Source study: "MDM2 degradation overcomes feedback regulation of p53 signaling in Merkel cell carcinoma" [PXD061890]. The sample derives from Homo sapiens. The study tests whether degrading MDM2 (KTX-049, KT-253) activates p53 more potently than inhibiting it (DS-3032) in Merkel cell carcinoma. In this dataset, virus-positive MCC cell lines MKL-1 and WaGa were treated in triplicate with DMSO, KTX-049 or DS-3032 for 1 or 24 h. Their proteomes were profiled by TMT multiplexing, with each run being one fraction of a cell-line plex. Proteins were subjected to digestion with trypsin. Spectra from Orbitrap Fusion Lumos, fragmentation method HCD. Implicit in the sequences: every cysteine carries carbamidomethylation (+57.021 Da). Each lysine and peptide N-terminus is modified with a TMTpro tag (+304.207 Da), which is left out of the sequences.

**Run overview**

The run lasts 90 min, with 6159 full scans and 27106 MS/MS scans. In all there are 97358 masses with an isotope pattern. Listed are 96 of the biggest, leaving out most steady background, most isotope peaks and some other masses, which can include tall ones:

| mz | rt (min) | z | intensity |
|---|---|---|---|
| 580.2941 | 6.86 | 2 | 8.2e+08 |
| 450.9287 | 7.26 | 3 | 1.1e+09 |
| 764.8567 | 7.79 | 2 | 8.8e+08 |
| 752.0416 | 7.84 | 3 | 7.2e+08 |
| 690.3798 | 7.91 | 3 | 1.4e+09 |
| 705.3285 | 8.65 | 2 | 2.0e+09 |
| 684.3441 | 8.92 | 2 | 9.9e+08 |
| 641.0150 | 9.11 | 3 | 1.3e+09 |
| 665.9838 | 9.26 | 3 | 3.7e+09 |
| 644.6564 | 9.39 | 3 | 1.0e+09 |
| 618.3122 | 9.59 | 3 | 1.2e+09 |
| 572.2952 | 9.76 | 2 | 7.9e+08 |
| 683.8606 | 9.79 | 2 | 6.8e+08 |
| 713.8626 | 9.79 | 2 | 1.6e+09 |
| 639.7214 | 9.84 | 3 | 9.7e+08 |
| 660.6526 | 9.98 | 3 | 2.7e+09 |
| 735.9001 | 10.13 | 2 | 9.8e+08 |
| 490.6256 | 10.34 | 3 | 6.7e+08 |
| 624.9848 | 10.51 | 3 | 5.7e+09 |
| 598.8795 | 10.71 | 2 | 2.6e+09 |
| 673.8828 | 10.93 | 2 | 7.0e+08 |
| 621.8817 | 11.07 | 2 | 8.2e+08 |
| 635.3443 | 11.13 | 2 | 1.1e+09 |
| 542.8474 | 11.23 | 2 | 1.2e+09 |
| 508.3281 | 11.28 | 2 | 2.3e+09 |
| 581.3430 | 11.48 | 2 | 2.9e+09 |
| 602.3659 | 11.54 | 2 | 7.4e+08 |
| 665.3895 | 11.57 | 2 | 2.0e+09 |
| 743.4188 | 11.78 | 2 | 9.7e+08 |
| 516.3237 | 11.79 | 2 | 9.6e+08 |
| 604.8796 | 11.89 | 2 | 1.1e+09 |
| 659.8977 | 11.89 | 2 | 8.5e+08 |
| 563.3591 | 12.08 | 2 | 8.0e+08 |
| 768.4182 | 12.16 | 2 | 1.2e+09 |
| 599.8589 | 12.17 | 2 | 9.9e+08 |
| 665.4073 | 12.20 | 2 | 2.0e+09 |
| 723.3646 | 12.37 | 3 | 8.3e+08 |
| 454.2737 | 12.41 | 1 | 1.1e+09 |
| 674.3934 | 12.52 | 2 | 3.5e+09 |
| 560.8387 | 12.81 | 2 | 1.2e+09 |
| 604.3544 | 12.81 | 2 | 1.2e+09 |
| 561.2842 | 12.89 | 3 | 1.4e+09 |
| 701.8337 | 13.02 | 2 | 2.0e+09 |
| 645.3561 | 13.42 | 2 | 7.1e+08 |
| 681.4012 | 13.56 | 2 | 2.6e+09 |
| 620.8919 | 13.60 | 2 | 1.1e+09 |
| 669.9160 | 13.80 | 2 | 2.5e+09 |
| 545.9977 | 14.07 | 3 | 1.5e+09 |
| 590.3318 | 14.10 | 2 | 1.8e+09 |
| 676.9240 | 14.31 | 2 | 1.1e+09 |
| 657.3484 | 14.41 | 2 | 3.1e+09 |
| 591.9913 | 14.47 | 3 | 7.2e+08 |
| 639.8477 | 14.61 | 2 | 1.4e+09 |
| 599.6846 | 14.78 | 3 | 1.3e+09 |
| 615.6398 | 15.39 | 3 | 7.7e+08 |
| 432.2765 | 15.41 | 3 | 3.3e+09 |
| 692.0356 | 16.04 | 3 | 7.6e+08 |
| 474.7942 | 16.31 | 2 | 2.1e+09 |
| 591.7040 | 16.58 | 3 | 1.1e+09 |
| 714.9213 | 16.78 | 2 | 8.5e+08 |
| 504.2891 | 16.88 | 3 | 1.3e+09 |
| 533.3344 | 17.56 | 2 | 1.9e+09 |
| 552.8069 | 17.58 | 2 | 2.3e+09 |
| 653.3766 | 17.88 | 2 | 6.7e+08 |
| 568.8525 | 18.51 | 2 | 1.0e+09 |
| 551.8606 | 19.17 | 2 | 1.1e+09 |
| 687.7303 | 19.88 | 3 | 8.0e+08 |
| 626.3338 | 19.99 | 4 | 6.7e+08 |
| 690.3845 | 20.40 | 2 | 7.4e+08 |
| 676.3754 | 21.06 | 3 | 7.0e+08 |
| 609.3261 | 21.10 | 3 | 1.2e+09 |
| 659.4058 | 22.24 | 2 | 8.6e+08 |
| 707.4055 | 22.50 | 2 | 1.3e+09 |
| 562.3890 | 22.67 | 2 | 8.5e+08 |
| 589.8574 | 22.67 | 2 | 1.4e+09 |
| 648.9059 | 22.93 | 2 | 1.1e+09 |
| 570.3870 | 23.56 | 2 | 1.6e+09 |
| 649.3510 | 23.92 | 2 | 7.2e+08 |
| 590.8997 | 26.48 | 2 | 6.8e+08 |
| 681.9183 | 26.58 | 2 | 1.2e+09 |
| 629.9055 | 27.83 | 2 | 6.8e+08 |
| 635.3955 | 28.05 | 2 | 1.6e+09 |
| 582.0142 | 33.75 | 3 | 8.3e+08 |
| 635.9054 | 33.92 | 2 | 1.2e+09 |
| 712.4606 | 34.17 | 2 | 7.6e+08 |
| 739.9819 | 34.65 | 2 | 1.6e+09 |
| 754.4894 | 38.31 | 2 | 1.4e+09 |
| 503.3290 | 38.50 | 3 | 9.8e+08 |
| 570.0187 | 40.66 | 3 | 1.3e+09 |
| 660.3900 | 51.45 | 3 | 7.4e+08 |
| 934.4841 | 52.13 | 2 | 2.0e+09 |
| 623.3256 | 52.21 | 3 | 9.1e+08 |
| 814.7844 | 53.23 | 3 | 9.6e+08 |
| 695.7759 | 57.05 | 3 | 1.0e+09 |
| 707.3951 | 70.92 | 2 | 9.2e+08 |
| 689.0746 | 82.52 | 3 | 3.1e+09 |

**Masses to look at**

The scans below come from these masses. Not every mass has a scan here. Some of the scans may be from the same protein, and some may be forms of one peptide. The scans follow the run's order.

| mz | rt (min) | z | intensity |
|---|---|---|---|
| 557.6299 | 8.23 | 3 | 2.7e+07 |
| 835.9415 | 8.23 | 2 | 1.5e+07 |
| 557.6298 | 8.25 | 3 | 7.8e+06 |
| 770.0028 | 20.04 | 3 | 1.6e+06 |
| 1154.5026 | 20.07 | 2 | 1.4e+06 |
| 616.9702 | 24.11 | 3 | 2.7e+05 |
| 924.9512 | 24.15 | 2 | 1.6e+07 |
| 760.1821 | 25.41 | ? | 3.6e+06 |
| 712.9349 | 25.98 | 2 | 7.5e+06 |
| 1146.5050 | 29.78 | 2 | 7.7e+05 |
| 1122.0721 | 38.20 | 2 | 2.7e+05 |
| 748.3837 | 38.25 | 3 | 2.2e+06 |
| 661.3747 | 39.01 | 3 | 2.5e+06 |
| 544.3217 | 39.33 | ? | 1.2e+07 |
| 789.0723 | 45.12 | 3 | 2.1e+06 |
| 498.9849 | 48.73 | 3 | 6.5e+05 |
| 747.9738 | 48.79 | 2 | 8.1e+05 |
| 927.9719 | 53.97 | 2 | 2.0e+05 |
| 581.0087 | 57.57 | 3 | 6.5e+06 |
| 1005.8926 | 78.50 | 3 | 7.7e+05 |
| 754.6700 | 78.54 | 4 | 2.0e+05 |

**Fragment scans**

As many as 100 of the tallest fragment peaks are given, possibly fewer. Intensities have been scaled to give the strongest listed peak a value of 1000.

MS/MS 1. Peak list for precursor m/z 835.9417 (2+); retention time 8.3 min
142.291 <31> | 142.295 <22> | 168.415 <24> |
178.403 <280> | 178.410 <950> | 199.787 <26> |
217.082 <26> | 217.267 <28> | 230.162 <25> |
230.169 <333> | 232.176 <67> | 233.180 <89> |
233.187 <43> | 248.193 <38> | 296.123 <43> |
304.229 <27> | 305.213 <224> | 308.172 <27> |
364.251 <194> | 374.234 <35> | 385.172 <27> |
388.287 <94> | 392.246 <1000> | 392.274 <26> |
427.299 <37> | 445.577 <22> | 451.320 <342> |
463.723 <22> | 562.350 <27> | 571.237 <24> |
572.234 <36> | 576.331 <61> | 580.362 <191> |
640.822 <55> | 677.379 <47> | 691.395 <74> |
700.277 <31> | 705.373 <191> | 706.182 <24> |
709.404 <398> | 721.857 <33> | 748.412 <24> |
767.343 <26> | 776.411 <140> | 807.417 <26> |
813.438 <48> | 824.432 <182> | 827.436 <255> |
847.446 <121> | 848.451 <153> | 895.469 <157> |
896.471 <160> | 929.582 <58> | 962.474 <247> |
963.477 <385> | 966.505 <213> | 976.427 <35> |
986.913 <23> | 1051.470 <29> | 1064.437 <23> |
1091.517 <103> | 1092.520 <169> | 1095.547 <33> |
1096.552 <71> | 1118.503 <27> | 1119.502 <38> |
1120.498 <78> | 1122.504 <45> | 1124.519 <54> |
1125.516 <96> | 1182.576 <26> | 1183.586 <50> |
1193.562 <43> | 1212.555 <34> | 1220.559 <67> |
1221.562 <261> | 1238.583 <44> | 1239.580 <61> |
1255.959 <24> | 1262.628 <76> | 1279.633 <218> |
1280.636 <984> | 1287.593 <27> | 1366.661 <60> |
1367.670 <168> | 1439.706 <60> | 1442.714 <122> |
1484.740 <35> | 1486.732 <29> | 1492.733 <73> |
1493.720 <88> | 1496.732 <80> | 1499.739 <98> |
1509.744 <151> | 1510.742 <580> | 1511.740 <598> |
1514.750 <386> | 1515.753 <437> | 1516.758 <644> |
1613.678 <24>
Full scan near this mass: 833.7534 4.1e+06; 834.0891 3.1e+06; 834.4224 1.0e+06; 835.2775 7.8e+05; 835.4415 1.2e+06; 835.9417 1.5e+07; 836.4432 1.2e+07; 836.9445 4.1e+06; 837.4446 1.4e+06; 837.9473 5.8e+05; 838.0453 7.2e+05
Proposed sequence: SPSEAADEEK
Chance of being right: 0.99
Ions assigned: cleaved tag at 305.213, a1 at 364.251, internal PSEA at 385.172, b1 at 392.246, y1 at 451.320, y2-H2O at 562.350, internal PSEAAD at 571.237, b3 at 576.331, y2 at 580.362, a4 at 677.379, y3-H2O at 691.395, b4 at 705.373, y3 at 709.404, a5 at 748.412, b5 at 776.411, y4 at 824.432, b6 at 847.446, y5 at 895.469, y5 isotope at 896.471, b7 at 962.474, y6 at 966.505, b8 at 1091.517, y7 at 1095.547, y8 at 1182.576, b9 at 1220.559, y9 at 1279.633

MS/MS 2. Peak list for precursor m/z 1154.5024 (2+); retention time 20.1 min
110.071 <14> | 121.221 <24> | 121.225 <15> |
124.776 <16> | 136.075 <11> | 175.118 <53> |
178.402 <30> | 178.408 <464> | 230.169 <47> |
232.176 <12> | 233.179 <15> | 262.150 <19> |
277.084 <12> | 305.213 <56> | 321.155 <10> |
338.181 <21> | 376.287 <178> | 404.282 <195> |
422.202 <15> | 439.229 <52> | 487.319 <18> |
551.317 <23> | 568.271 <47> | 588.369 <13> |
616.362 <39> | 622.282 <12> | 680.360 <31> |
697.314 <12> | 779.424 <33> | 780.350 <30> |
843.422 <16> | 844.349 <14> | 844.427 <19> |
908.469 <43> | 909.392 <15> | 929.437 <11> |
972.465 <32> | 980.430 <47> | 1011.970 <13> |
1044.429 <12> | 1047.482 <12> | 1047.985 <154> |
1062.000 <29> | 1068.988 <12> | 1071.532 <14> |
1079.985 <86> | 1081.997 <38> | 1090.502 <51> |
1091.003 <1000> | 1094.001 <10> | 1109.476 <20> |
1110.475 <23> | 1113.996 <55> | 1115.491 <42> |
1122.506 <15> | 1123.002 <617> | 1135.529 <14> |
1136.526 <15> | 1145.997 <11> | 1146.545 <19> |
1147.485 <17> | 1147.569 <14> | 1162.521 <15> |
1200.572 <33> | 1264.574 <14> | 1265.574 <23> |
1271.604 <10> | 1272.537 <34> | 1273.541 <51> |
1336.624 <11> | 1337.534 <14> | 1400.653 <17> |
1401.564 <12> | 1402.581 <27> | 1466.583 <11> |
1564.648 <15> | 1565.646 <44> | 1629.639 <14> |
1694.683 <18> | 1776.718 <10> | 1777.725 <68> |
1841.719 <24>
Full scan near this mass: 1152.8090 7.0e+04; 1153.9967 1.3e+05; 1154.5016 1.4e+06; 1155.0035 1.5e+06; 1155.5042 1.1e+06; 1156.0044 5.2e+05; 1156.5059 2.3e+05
Proposed sequence: VM(ox)EYEYEAEM(ox)EETYR
Chance of being right: 0.99
Ions assigned: imm(Y) at 136.075, y1 at 175.118, cleaved tag at 305.213, y2-NH3 at 321.155, y2 at 338.181, a1 at 376.287, b1 at 404.282, y3-NH3 at 422.202, y3 at 439.229, b2-CH4SO at 487.319, b2 at 551.317, y4 at 568.271, b3-CH4SO at 616.362, b3 at 680.360, y5 at 697.314, b4-CH4SO at 779.424, y6-CH4SO at 780.350, b4 at 843.422, y6 at 844.349, b5-CH4SO at 908.469, y7-CH4SO at 909.392, b5 at 972.465, y8-CH4SO at 980.430, y8 at 1044.429, b6-CH4SO at 1071.532, y9-CH4SO at 1109.476, y9-CH4SO isotope at 1110.475, precursor-CH4SO++ at 1122.506, b6 at 1135.529, b6 isotope at 1136.526, b7-CH4SO at 1200.572, b7 at 1264.574, b8-CH4SO at 1271.604, y10-CH4SO at 1272.537, y10-CH4SO isotope at 1273.541, b9-CH4SO at 1400.653, y12-CH4SO at 1564.648

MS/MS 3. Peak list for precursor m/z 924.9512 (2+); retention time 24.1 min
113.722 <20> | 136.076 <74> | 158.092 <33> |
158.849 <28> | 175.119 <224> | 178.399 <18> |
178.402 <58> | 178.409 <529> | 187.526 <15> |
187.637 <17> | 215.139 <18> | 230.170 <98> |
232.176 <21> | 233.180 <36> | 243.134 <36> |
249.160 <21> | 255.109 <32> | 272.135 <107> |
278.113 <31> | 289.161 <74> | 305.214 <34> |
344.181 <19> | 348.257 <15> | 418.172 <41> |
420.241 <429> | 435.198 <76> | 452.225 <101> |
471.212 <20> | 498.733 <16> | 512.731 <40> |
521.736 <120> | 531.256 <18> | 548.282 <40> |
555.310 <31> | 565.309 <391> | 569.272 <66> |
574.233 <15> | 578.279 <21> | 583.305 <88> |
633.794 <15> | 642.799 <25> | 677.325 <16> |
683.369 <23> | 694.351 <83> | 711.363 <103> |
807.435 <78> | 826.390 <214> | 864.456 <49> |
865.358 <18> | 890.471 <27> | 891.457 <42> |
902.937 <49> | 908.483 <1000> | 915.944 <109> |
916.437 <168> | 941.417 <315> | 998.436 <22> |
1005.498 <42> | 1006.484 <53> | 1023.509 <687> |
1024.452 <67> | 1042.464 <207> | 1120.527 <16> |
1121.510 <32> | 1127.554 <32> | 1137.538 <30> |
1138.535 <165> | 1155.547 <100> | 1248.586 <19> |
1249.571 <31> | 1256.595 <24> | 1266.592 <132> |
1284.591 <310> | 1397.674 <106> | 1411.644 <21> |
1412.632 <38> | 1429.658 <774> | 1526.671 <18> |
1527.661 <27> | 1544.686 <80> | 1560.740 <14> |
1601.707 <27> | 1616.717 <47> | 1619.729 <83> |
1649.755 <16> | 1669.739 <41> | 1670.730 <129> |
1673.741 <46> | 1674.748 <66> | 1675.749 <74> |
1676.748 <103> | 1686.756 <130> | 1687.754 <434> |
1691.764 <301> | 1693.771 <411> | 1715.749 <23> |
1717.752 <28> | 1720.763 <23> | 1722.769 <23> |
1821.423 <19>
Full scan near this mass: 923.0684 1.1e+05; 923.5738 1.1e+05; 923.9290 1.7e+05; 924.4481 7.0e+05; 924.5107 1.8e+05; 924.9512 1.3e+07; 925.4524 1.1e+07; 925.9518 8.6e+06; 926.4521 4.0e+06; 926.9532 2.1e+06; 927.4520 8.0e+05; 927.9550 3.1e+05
Proposed sequence: DYQDDTLELYNR
Chance of being right: 0.99
Ions assigned: imm(Y) at 136.076, y1-NH3 at 158.092, y1 at 175.119, internal TL at 215.139, internal LE at 243.134, y2-NH3 at 272.135, internal YN at 278.113, y2 at 289.161, cleaved tag at 305.214, internal TLE at 344.181, b1 at 420.241, y3-NH3 at 435.198, y3 at 452.225, y4-NH3 at 548.282, a2 at 555.310, y4 at 565.309, b2 at 583.305, y5-NH3 at 677.325, a3 at 683.369, y5 at 694.351, b3 at 711.363, y6 at 807.435, b4 at 826.390, y7-H2O at 890.471, y7-NH3 at 891.457, y7 at 908.483, precursor-H2O++ at 915.944, precursor-NH3++ at 916.437, b5 at 941.417, y8-H2O at 1005.498, y8-NH3 at 1006.484, y8 at 1023.509, b6-H2O at 1024.452, b6 at 1042.464, y9-H2O at 1120.527, y9-NH3 at 1121.510, a7 at 1127.554, b7-H2O at 1137.538, y9 at 1138.535, b7 at 1155.547, y10-H2O at 1248.586, y10-NH3 at 1249.571, a8 at 1256.595, y10 at 1266.592, b8 at 1284.591, b9 at 1397.674, y11-H2O at 1411.644, y11-NH3 at 1412.632, y11 at 1429.658, b10 at 1560.740

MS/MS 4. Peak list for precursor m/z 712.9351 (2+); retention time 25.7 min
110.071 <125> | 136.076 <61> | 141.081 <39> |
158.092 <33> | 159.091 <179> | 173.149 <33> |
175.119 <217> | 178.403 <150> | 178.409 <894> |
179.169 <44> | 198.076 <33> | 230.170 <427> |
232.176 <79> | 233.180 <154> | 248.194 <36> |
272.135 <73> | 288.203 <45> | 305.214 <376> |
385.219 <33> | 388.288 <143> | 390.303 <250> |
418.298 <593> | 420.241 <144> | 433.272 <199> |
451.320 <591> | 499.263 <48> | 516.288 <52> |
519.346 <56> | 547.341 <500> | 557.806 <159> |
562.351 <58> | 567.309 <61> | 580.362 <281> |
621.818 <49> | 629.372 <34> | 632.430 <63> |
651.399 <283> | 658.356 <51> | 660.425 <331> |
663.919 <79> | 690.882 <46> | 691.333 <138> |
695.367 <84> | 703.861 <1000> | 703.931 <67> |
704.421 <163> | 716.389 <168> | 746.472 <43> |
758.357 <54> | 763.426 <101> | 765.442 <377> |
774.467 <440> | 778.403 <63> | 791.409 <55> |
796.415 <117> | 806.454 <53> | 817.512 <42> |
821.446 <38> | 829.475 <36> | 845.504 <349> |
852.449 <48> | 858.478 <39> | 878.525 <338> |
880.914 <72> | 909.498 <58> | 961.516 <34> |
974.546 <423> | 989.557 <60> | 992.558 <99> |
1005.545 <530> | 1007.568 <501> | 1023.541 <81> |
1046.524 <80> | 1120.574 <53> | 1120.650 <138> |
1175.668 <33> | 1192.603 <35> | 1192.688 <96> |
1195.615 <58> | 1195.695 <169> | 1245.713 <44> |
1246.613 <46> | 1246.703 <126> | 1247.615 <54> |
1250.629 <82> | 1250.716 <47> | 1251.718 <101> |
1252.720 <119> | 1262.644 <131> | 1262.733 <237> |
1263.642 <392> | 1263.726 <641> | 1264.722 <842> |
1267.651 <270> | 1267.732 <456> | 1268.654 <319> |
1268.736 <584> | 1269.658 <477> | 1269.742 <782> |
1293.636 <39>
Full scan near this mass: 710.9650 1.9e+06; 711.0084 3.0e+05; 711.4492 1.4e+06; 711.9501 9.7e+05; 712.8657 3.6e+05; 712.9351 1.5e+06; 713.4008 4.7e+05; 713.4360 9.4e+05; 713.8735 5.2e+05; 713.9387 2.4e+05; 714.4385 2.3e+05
Proposed sequence: IELNAEK
Chance of being right: 0.50
Alternatives: LELNAEK (0.50)
I/L variants: identical fragment masses.
Ions assigned (first sequence): cleaved tag at 305.214, a1 at 390.303, b1 at 418.298, y1 at 451.320, a2 at 519.346, b2 at 547.341, y2-H2O at 562.351, y2 at 580.362, a3 at 632.430, y3 at 651.399, b3 at 660.425, precursor-H2O++ at 703.931, precursor-NH3++ at 704.421, a4 at 746.472, y4 at 765.442, b4 at 774.467, a5 at 817.512, b5 at 845.504, y5 at 878.525, b6 at 974.546, y6-H2O at 989.557, y6 at 1007.568

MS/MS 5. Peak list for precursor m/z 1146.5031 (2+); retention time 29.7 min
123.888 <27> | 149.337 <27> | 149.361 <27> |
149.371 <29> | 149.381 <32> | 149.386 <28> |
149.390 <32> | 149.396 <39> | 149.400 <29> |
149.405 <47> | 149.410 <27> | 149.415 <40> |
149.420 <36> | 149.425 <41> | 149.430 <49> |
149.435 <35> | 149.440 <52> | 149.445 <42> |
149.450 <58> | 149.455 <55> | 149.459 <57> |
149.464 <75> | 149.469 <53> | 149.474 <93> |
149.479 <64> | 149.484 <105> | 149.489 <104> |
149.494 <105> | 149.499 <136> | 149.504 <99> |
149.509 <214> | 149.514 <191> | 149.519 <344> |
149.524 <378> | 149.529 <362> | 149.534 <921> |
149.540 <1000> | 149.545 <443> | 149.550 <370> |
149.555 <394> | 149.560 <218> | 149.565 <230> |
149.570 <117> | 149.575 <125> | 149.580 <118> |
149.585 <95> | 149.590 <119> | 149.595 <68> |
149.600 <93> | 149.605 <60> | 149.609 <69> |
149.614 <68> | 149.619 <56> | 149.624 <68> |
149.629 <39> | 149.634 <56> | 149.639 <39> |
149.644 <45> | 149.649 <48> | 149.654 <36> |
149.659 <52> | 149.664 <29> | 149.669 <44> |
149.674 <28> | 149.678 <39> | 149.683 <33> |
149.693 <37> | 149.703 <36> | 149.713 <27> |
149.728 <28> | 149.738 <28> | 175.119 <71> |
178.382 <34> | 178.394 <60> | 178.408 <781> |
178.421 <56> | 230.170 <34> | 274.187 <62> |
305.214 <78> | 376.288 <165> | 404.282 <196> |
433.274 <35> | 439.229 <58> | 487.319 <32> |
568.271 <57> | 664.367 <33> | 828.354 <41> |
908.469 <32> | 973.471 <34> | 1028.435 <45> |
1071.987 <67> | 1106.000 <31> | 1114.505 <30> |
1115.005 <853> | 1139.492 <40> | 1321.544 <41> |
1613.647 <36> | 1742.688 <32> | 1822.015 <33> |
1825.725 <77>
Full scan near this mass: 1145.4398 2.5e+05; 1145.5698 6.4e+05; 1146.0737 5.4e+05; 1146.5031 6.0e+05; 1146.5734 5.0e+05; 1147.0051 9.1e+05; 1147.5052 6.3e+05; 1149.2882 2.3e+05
Compared with scan 2, this peptide measures about 16.00 Da lighter. The peaks in common include scan 2's b1, y1, y3 and y4. Moved by the same mass: scan 2's y6 to 828.354, y8 to 1028.435.
Proposed sequence: VM(ox)EYEYEAEMEETYR
Chance of being right: 0.90
Ions assigned: y1 at 175.119, cleaved tag at 305.214, a1 at 376.288, b1 at 404.282, y3 at 439.229, b2-CH4SO at 487.319, y4 at 568.271, y6 at 828.354, b5-CH4SO at 908.469, y8 at 1028.435, precursor-CH4SO++ at 1114.505

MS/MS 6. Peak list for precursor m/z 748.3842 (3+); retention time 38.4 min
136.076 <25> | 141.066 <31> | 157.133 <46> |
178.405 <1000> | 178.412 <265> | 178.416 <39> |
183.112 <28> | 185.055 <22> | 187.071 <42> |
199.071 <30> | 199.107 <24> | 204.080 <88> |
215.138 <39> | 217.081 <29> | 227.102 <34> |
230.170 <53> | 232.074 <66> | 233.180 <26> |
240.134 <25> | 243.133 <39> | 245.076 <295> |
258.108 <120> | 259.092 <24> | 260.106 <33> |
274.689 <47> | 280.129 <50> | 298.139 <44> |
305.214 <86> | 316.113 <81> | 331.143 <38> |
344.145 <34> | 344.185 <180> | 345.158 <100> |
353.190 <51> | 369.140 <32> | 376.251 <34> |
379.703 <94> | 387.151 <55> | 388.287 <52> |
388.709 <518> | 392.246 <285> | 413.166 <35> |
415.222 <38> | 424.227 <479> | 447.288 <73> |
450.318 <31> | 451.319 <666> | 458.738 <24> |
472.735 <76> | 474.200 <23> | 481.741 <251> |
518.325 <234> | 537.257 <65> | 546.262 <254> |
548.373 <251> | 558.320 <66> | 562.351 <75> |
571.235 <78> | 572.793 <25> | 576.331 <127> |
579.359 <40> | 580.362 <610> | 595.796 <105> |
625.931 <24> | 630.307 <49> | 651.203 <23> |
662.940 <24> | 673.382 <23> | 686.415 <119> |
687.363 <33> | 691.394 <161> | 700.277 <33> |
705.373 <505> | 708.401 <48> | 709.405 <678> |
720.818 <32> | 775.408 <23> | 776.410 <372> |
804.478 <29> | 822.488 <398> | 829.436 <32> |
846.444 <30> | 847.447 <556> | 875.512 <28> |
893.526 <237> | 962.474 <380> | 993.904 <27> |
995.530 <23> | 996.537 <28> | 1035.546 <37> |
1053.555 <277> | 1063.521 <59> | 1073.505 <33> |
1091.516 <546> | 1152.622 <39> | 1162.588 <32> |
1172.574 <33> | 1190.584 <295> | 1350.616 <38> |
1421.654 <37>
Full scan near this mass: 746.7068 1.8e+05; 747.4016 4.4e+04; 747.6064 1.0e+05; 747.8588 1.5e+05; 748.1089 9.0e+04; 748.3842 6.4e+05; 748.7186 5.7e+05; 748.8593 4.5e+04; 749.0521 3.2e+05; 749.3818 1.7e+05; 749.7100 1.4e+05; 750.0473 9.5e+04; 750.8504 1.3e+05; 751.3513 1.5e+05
Proposed sequence: SPSEAADEVCALEEK
Chance of being right: 0.99
Ions assigned: internal AD at 187.071, internal SE-H2O at 199.071, internal CA-CO at 204.080, internal LE-CO at 215.138, internal SE at 217.081, internal CA at 232.074, internal LE at 243.133, internal DE at 245.076, internal AAD at 258.108, internal EE at 259.092, internal VC at 260.106, cleaved tag at 305.214, internal ADE at 316.113, internal VCA at 331.143, internal DEV at 344.145, internal CAL at 345.158, internal EAAD at 387.151, b1 at 392.246, y1 at 451.319, internal CALE at 474.200, b3-H2O at 558.320, y2-H2O at 562.351, internal PSEAAD at 571.235, b3 at 576.331, y2 at 580.362, b4-H2O at 687.363, y3-H2O at 691.394, b4 at 705.373, y3 at 709.405, b5 at 776.410, y4-H2O at 804.478, y4 at 822.488, b6-H2O at 829.436, b6 at 847.447, y5-H2O at 875.512, y5 at 893.526, b7 at 962.474, y6-H2O at 1035.546, y6 at 1053.555, a8 at 1063.521, b8-H2O at 1073.505, b8 at 1091.516, y7 at 1152.622, a9 at 1162.588, b9-H2O at 1172.574, b9 at 1190.584, b10 at 1350.616, b11 at 1421.654

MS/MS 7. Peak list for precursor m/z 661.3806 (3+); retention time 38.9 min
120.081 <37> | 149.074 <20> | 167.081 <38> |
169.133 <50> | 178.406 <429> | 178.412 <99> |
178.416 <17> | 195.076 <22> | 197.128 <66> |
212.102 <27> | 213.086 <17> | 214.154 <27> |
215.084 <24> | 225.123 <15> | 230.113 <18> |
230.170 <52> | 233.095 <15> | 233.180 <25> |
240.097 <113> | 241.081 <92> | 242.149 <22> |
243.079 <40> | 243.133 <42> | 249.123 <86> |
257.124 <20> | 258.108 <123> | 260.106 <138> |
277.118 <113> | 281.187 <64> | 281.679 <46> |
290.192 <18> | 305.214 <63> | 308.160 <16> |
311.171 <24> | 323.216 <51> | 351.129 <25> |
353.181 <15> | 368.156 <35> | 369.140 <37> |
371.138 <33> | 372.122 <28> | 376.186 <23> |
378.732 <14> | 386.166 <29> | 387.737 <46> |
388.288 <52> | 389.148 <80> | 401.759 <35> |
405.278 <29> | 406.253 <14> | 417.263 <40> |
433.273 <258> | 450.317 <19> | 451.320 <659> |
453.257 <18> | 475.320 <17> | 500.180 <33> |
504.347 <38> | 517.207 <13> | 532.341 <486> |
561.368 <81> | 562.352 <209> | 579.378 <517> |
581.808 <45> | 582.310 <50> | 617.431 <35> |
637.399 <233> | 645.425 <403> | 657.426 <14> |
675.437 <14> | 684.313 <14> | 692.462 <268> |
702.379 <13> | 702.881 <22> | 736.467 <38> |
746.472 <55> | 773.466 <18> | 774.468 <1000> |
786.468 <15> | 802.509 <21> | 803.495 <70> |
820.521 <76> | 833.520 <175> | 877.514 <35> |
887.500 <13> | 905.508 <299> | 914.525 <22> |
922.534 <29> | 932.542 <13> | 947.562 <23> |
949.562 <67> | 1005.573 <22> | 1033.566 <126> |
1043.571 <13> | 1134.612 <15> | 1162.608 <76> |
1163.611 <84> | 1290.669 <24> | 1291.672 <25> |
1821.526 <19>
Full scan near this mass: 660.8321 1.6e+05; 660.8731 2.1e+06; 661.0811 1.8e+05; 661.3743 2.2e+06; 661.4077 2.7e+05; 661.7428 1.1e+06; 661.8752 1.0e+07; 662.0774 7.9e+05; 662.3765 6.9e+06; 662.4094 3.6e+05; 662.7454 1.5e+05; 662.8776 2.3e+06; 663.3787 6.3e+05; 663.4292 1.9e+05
Proposed sequence: QVLEMQEQLQK
Chance of being right: 0.99
Ions assigned: internal QL-CO at 214.154, internal LE-H2O at 225.123, internal QE-CO at 230.113, internal QE-H2O at 240.097, internal QL at 242.149, internal LE at 243.133, internal QE at 258.108, internal MQ at 260.106, y2-NH3++ at 281.679, y2++ at 290.192, cleaved tag at 305.214, internal QEQ-H2O at 368.156, internal EMQ-H2O at 371.138, internal QEQ at 386.166, internal EMQ at 389.148, a1 at 405.278, b1 at 433.273, y1 at 451.320, a2 at 504.347, internal MQEQ at 517.207, b2 at 532.341, y2-H2O at 561.368, y2-NH3 at 562.352, y2 at 579.378, a3 at 617.431, b3 at 645.425, y3-NH3 at 675.437, y3 at 692.462, a4 at 746.472, b4 at 774.468, y4-H2O at 802.509, y4-NH3 at 803.495, y4 at 820.521, a5 at 877.514, b5-H2O at 887.500, b5 at 905.508, y5-NH3 at 932.542, y5 at 949.562, a6 at 1005.573, b6 at 1033.566, a7 at 1134.612, b7 at 1162.608, b7 isotope at 1163.611, b8 at 1290.669, b8 isotope at 1291.672

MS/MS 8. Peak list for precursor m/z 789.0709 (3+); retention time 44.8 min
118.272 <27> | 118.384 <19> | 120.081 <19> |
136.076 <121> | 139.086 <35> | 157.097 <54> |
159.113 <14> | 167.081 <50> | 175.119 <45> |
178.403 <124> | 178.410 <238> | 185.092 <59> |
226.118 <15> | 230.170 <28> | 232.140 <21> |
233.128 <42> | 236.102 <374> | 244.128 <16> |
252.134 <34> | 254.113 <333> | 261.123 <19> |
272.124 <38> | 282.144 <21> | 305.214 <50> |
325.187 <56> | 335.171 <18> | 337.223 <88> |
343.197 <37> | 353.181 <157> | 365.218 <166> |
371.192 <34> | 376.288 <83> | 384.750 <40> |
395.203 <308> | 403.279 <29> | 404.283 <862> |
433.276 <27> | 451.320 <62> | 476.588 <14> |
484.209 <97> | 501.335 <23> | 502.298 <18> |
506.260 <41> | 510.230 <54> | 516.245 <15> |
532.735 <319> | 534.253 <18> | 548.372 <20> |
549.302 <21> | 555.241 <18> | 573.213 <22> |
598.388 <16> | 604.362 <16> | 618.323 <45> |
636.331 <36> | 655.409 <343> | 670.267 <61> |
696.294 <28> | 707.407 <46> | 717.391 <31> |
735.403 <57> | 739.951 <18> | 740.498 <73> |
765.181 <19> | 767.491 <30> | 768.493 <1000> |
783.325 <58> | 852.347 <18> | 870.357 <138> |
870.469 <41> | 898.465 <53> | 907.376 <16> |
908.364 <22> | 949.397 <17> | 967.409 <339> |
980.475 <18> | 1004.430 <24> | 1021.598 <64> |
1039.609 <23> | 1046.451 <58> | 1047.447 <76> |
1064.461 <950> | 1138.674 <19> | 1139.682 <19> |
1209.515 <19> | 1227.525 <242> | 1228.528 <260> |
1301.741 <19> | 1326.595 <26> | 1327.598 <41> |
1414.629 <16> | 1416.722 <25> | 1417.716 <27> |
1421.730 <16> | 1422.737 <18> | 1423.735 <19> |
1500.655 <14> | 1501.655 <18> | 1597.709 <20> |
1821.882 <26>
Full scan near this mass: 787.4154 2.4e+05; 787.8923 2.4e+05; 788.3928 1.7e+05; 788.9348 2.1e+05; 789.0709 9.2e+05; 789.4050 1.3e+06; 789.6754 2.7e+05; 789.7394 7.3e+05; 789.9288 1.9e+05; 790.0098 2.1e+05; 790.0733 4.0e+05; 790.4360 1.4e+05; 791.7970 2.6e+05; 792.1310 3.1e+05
Proposed sequence: VPPGLPSSVYPPSSGEDYGR
Chance of being right: 0.99
Ions assigned: imm(Y) at 136.076, internal PS-CO at 157.097, internal PS-H2O at 167.081, y1 at 175.119, internal PS at 185.092, y2 at 232.140, internal YP-CO at 233.128, internal PPG at 252.134, internal PSS-H2O at 254.113, internal YP at 261.123, internal PSS at 272.124, internal PPS at 282.144, cleaved tag at 305.214, internal PPGL at 365.218, internal PSSV at 371.192, a1 at 376.288, y3 at 395.203, b1 at 404.283, y9++ at 484.209, b2 at 501.335, y4 at 510.230, y10++ at 532.735, internal PSSVY at 534.253, internal PPGLPS at 549.302, internal PPSSGE at 555.241, internal PSSGED at 573.213, b3 at 598.388, b4 at 655.409, y6 at 696.294, a5 at 740.498, b5 at 768.493, y7 at 783.325, y8-H2O at 852.347, y8 at 870.357, y9-H2O at 949.397, y9 at 967.409, b8-H2O at 1021.598, b8 at 1039.609, y10-H2O at 1046.451, y10-H2O isotope at 1047.447, y10 at 1064.461, b9 at 1138.674, b9 isotope at 1139.682, y11-H2O at 1209.515, y11 at 1227.525, y11 isotope at 1228.528, b10 at 1301.741, y12 at 1326.595, y12 isotope at 1327.598, y14 at 1500.655, y14 isotope at 1501.655, y15 at 1597.709

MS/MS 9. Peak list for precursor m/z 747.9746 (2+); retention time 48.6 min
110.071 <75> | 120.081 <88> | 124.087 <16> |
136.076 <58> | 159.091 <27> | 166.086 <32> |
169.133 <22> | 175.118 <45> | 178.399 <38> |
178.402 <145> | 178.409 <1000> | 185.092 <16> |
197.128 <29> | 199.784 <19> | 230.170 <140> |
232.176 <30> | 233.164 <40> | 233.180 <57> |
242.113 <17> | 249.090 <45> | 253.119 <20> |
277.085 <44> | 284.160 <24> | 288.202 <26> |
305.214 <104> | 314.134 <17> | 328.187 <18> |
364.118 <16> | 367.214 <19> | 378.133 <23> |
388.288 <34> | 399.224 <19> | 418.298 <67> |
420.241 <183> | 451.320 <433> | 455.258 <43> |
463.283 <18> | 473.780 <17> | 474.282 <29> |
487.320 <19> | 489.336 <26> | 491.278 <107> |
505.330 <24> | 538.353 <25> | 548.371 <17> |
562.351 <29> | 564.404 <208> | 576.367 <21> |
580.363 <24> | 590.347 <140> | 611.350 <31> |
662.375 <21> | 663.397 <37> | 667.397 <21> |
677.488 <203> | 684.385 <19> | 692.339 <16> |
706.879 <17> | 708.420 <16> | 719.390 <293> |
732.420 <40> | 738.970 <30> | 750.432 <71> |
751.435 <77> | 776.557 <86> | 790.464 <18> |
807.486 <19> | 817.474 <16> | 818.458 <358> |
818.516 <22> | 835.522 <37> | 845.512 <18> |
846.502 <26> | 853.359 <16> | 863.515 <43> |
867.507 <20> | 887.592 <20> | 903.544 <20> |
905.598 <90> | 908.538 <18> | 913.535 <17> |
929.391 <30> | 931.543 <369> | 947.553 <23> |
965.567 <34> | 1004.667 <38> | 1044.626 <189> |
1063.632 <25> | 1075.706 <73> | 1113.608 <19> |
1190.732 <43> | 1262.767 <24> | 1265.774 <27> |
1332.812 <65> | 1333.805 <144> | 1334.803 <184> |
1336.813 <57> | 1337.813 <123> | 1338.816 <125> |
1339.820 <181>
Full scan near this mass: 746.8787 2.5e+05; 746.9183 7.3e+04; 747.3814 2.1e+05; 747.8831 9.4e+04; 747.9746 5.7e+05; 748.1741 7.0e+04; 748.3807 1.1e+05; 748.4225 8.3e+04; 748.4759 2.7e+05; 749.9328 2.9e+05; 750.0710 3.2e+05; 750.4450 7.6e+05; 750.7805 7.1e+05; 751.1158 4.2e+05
Proposed sequence: DAVEVLIK
Chance of being right: 0.99
Ions assigned: cleaved tag at 305.214, internal VEV at 328.187, internal AVEV at 399.224, b1 at 420.241, y1 at 451.320, a2 at 463.283, b2 at 491.278, y7++ at 538.353, a3 at 562.351, y2 at 564.404, b3 at 590.347, y3 at 677.488, b4 at 719.390, precursor-H2O++ at 738.970, y4 at 776.557, a5 at 790.464, b5 at 818.458, y5-H2O at 887.592, a6 at 903.544, y5 at 905.598, b6-H2O at 913.535, b6 at 931.543, y6 at 1004.667, b7 at 1044.626, y7 at 1075.706

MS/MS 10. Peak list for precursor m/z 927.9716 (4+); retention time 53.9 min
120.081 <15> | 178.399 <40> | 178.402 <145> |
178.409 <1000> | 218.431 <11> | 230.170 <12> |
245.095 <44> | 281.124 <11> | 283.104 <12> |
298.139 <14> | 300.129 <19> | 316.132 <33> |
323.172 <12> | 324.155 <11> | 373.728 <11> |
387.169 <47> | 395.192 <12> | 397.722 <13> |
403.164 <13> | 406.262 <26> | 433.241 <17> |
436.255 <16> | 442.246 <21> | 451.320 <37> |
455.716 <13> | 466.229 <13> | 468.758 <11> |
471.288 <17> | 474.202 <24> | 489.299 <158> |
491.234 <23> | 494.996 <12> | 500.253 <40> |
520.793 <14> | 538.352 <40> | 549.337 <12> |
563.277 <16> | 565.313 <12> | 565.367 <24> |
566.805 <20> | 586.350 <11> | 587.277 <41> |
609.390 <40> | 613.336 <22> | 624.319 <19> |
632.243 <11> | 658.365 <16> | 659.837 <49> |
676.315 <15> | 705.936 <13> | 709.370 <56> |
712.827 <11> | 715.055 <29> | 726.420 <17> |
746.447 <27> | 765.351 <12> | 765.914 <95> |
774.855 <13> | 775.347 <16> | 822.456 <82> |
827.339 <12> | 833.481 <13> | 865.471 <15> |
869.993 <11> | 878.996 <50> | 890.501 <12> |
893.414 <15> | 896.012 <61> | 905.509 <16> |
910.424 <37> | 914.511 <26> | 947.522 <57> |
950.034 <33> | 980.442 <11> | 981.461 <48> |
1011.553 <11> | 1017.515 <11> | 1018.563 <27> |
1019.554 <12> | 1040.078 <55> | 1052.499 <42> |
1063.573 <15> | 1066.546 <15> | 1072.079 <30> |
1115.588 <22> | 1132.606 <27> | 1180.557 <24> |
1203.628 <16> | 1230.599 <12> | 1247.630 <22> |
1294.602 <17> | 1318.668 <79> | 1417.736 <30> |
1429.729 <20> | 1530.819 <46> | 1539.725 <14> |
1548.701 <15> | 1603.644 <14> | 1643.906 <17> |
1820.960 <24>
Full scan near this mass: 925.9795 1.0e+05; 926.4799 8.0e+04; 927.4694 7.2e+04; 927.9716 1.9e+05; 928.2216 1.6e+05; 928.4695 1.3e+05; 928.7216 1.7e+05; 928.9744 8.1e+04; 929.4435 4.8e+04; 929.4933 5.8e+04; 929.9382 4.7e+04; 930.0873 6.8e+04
Proposed sequence: TT(ph)PPEAAQNGQSPM(ox)AALILVADNAGGSHASK
Chance of being right: 0.95
Ions assigned: internal PM(ox) at 245.095, internal PEA at 298.139, internal QNG at 300.129, internal PM(ox)A at 316.132, internal PPE at 324.155, y4++ at 373.728, internal PM(ox)AA at 387.169, internal PPEA at 395.192, internal SPM(ox)A at 403.164, b1 at 406.262, y1 at 451.320, internal PPEAA at 466.229, b2-H3PO4 at 489.299, internal PM(ox)AAL at 500.253, y2 at 538.352, y9++ at 566.805, b3-H3PO4 at 586.350, b2 at 587.277, y3 at 609.390, internal PM(ox)AALI at 613.336, y10++ at 624.319, y11++ at 659.837, y12++ at 709.370, y19+++ at 715.055, y4 at 746.447, y13++ at 765.914, y14++ at 822.456, y5 at 833.481, y15-H2O++ at 869.993, y15++ at 878.996, y6 at 890.501, y16-H2O++ at 905.509, b5 at 910.424, y16++ at 914.511, y7 at 947.522, y17++ at 950.034, b6 at 981.461, y8 at 1018.563, y19-CH4SO++ at 1040.078, b7 at 1052.499, y19-NH3++ at 1063.573, y19++ at 1072.079, y20++ at 1115.588, y9 at 1132.606, b8 at 1180.557, y10-NH3 at 1230.599, y10 at 1247.630, b9 at 1294.602, y11 at 1318.668, y12 at 1417.736, y13 at 1530.819, b12-H2O at 1548.701, y14 at 1643.906

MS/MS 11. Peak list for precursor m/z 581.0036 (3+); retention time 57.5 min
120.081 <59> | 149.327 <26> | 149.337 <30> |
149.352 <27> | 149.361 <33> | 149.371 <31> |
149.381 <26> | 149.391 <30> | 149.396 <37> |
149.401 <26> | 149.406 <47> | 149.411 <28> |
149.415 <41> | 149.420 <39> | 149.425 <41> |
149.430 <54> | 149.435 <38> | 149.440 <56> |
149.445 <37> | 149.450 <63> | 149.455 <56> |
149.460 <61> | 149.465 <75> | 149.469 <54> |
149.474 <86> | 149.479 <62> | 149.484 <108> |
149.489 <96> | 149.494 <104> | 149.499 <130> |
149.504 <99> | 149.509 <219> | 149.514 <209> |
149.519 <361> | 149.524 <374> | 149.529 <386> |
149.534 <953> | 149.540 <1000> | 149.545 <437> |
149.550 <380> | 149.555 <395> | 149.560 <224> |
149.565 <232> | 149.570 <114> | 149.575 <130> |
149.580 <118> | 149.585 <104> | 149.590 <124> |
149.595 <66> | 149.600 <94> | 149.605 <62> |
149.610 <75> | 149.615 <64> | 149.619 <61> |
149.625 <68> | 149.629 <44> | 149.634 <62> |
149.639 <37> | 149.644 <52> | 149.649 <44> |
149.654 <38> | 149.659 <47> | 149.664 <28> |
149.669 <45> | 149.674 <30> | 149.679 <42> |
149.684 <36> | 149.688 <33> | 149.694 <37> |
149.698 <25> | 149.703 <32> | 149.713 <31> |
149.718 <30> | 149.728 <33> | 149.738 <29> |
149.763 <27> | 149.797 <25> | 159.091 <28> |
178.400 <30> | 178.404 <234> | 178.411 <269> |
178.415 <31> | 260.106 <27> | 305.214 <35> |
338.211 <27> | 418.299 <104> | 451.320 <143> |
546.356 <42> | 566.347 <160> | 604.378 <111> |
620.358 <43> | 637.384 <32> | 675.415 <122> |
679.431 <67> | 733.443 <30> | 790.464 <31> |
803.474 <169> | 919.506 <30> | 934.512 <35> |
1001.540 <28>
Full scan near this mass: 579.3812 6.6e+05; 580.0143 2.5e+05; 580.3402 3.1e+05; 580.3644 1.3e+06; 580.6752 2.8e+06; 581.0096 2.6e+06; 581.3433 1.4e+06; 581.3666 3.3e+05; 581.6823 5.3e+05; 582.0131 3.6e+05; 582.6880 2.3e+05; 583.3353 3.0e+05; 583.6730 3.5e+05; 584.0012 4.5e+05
Proposed sequence: LWAQMQIDK
Chance of being right: 0.90
Ions assigned: imm(W) at 159.091, cleaved tag at 305.214, b1 at 418.299, y1 at 451.320, y2 at 566.347, b2 at 604.378, b3 at 675.415, y3 at 679.431, y4-NH3 at 790.464, b4 at 803.474, b5 at 934.512

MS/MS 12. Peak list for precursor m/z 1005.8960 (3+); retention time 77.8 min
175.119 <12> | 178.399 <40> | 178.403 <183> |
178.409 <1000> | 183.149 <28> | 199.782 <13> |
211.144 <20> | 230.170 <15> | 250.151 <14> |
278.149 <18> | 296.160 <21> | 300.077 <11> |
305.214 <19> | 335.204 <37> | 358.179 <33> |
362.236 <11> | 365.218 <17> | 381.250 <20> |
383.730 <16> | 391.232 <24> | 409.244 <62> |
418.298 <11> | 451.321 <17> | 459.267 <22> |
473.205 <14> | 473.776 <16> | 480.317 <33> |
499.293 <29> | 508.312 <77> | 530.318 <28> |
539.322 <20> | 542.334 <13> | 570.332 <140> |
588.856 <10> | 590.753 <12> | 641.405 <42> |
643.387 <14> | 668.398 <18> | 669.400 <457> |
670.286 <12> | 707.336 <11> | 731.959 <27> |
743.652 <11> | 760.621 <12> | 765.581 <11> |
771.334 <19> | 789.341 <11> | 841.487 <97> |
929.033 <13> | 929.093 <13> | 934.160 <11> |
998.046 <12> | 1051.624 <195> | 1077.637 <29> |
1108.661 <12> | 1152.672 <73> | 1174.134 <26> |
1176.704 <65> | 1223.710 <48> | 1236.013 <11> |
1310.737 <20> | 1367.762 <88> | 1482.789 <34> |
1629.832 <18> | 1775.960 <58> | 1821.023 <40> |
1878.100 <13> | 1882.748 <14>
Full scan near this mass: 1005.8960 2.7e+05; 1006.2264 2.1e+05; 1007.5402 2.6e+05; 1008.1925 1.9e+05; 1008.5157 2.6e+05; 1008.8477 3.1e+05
Proposed sequence: GHAVPPTLVPLM(ox)N(deam)GSATPLPTALGLGGR
Chance of being right: 0.98
Ions assigned: y1 at 175.119, internal PL-CO at 183.149, internal PL at 211.144, b2++ at 250.151, internal PPT-H2O at 278.149, internal PPT at 296.160, cleaved tag at 305.214, b4++ at 335.204, internal PLM(ox) at 358.179, b1 at 362.236, internal AVPP at 365.218, b5++ at 383.730, internal PPTL at 409.244, y5 at 459.267, internal PLM(ox)N(deam) at 473.205, b7-H2O++ at 473.776, b2 at 499.293, internal PPTLV at 508.312, b8-H2O++ at 530.318, b8++ at 539.322, a3 at 542.334, b3 at 570.332, b9++ at 588.856, a4 at 641.405, y7 at 643.387, b4 at 669.400, y9 at 841.487, y11 at 1051.624, b8 at 1077.637, y12 at 1152.672, y24++ at 1174.134, b9 at 1176.704, y13 at 1223.710, y14 at 1310.737, y15 at 1367.762, y16 at 1482.789, y17 at 1629.832, y19-CH4SO at 1775.960

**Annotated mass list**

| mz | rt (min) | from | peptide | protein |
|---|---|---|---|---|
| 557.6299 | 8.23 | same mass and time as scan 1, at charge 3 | SPSEAADEEK | a variant or close relative of RANBP3 |
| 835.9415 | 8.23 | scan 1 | SPSEAADEEK | a variant or close relative of RANBP3 |
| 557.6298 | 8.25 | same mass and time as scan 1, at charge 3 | SPSEAADEEK | a variant or close relative of RANBP3 |
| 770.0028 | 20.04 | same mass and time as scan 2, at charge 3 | VM(ox)EYEYEAEM(ox)EETYR | YLPM1 |
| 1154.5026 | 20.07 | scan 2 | VM(ox)EYEYEAEM(ox)EETYR | YLPM1 |
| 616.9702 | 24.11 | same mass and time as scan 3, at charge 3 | DYQDDTLELYNR | YLPM1 |
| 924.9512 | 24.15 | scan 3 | DYQDDTLELYNR | YLPM1 |
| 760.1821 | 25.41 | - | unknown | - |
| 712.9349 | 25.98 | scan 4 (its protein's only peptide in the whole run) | IELNAEK (I or L uncertain) | WEE1 (or a close relative) (rests on one peptide) |
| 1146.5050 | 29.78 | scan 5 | VM(ox)EYEYEAEMEETYR | YLPM1 |
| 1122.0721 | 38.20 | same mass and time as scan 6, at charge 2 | SPSEAADEVCALEEK | RANBP3 |
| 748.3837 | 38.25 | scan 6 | SPSEAADEVCALEEK | RANBP3 |
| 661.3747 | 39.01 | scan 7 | QVLEMQEQLQK | ATP6V0A2 |
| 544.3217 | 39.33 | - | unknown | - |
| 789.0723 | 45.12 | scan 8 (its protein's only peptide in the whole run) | VPPGLPSSVYPPSSGEDYGR | TCF3 (or a close relative) (rests on one peptide) |
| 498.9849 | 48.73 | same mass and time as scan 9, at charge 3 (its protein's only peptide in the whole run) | DAVEVLIK | UACA (rests on one peptide) |
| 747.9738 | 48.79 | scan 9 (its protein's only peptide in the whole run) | DAVEVLIK | UACA (rests on one peptide) |
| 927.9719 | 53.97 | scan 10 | TT(ph)PPEAAQNGQSPM(ox)AALILVADNAGGSHASK | IRF2BP2 |
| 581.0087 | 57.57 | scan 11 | LWAQMQIDK | RANBP3 |
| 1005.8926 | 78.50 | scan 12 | GHAVPPTLVPLM(ox)N(deam)GSATPLPTALGLGGR | IRF2BP2 |
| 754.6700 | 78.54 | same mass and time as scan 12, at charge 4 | GHAVPPTLVPLM(ox)N(deam)GSATPLPTALGLGGR | IRF2BP2 |

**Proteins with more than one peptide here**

- Scans 1, 6 and 11: 3 peptides of Ran-binding protein 3 (RANBP3, Q9H6Z4) or of its close relatives.
- Scans 2, 3 and 5: 2 peptides of YLP motif-containing protein 1 (YLPM1, P49750). These scans cover residues 1233-1244 and 1896-1910 of its 2146 residues.
- Scans 10 and 12: 2 peptides of Interferon regulatory factor 2-binding protein 2 (IRF2BP2, Q7Z5L9). These scans cover residues 181-208 and 412-442 of its 587 residues.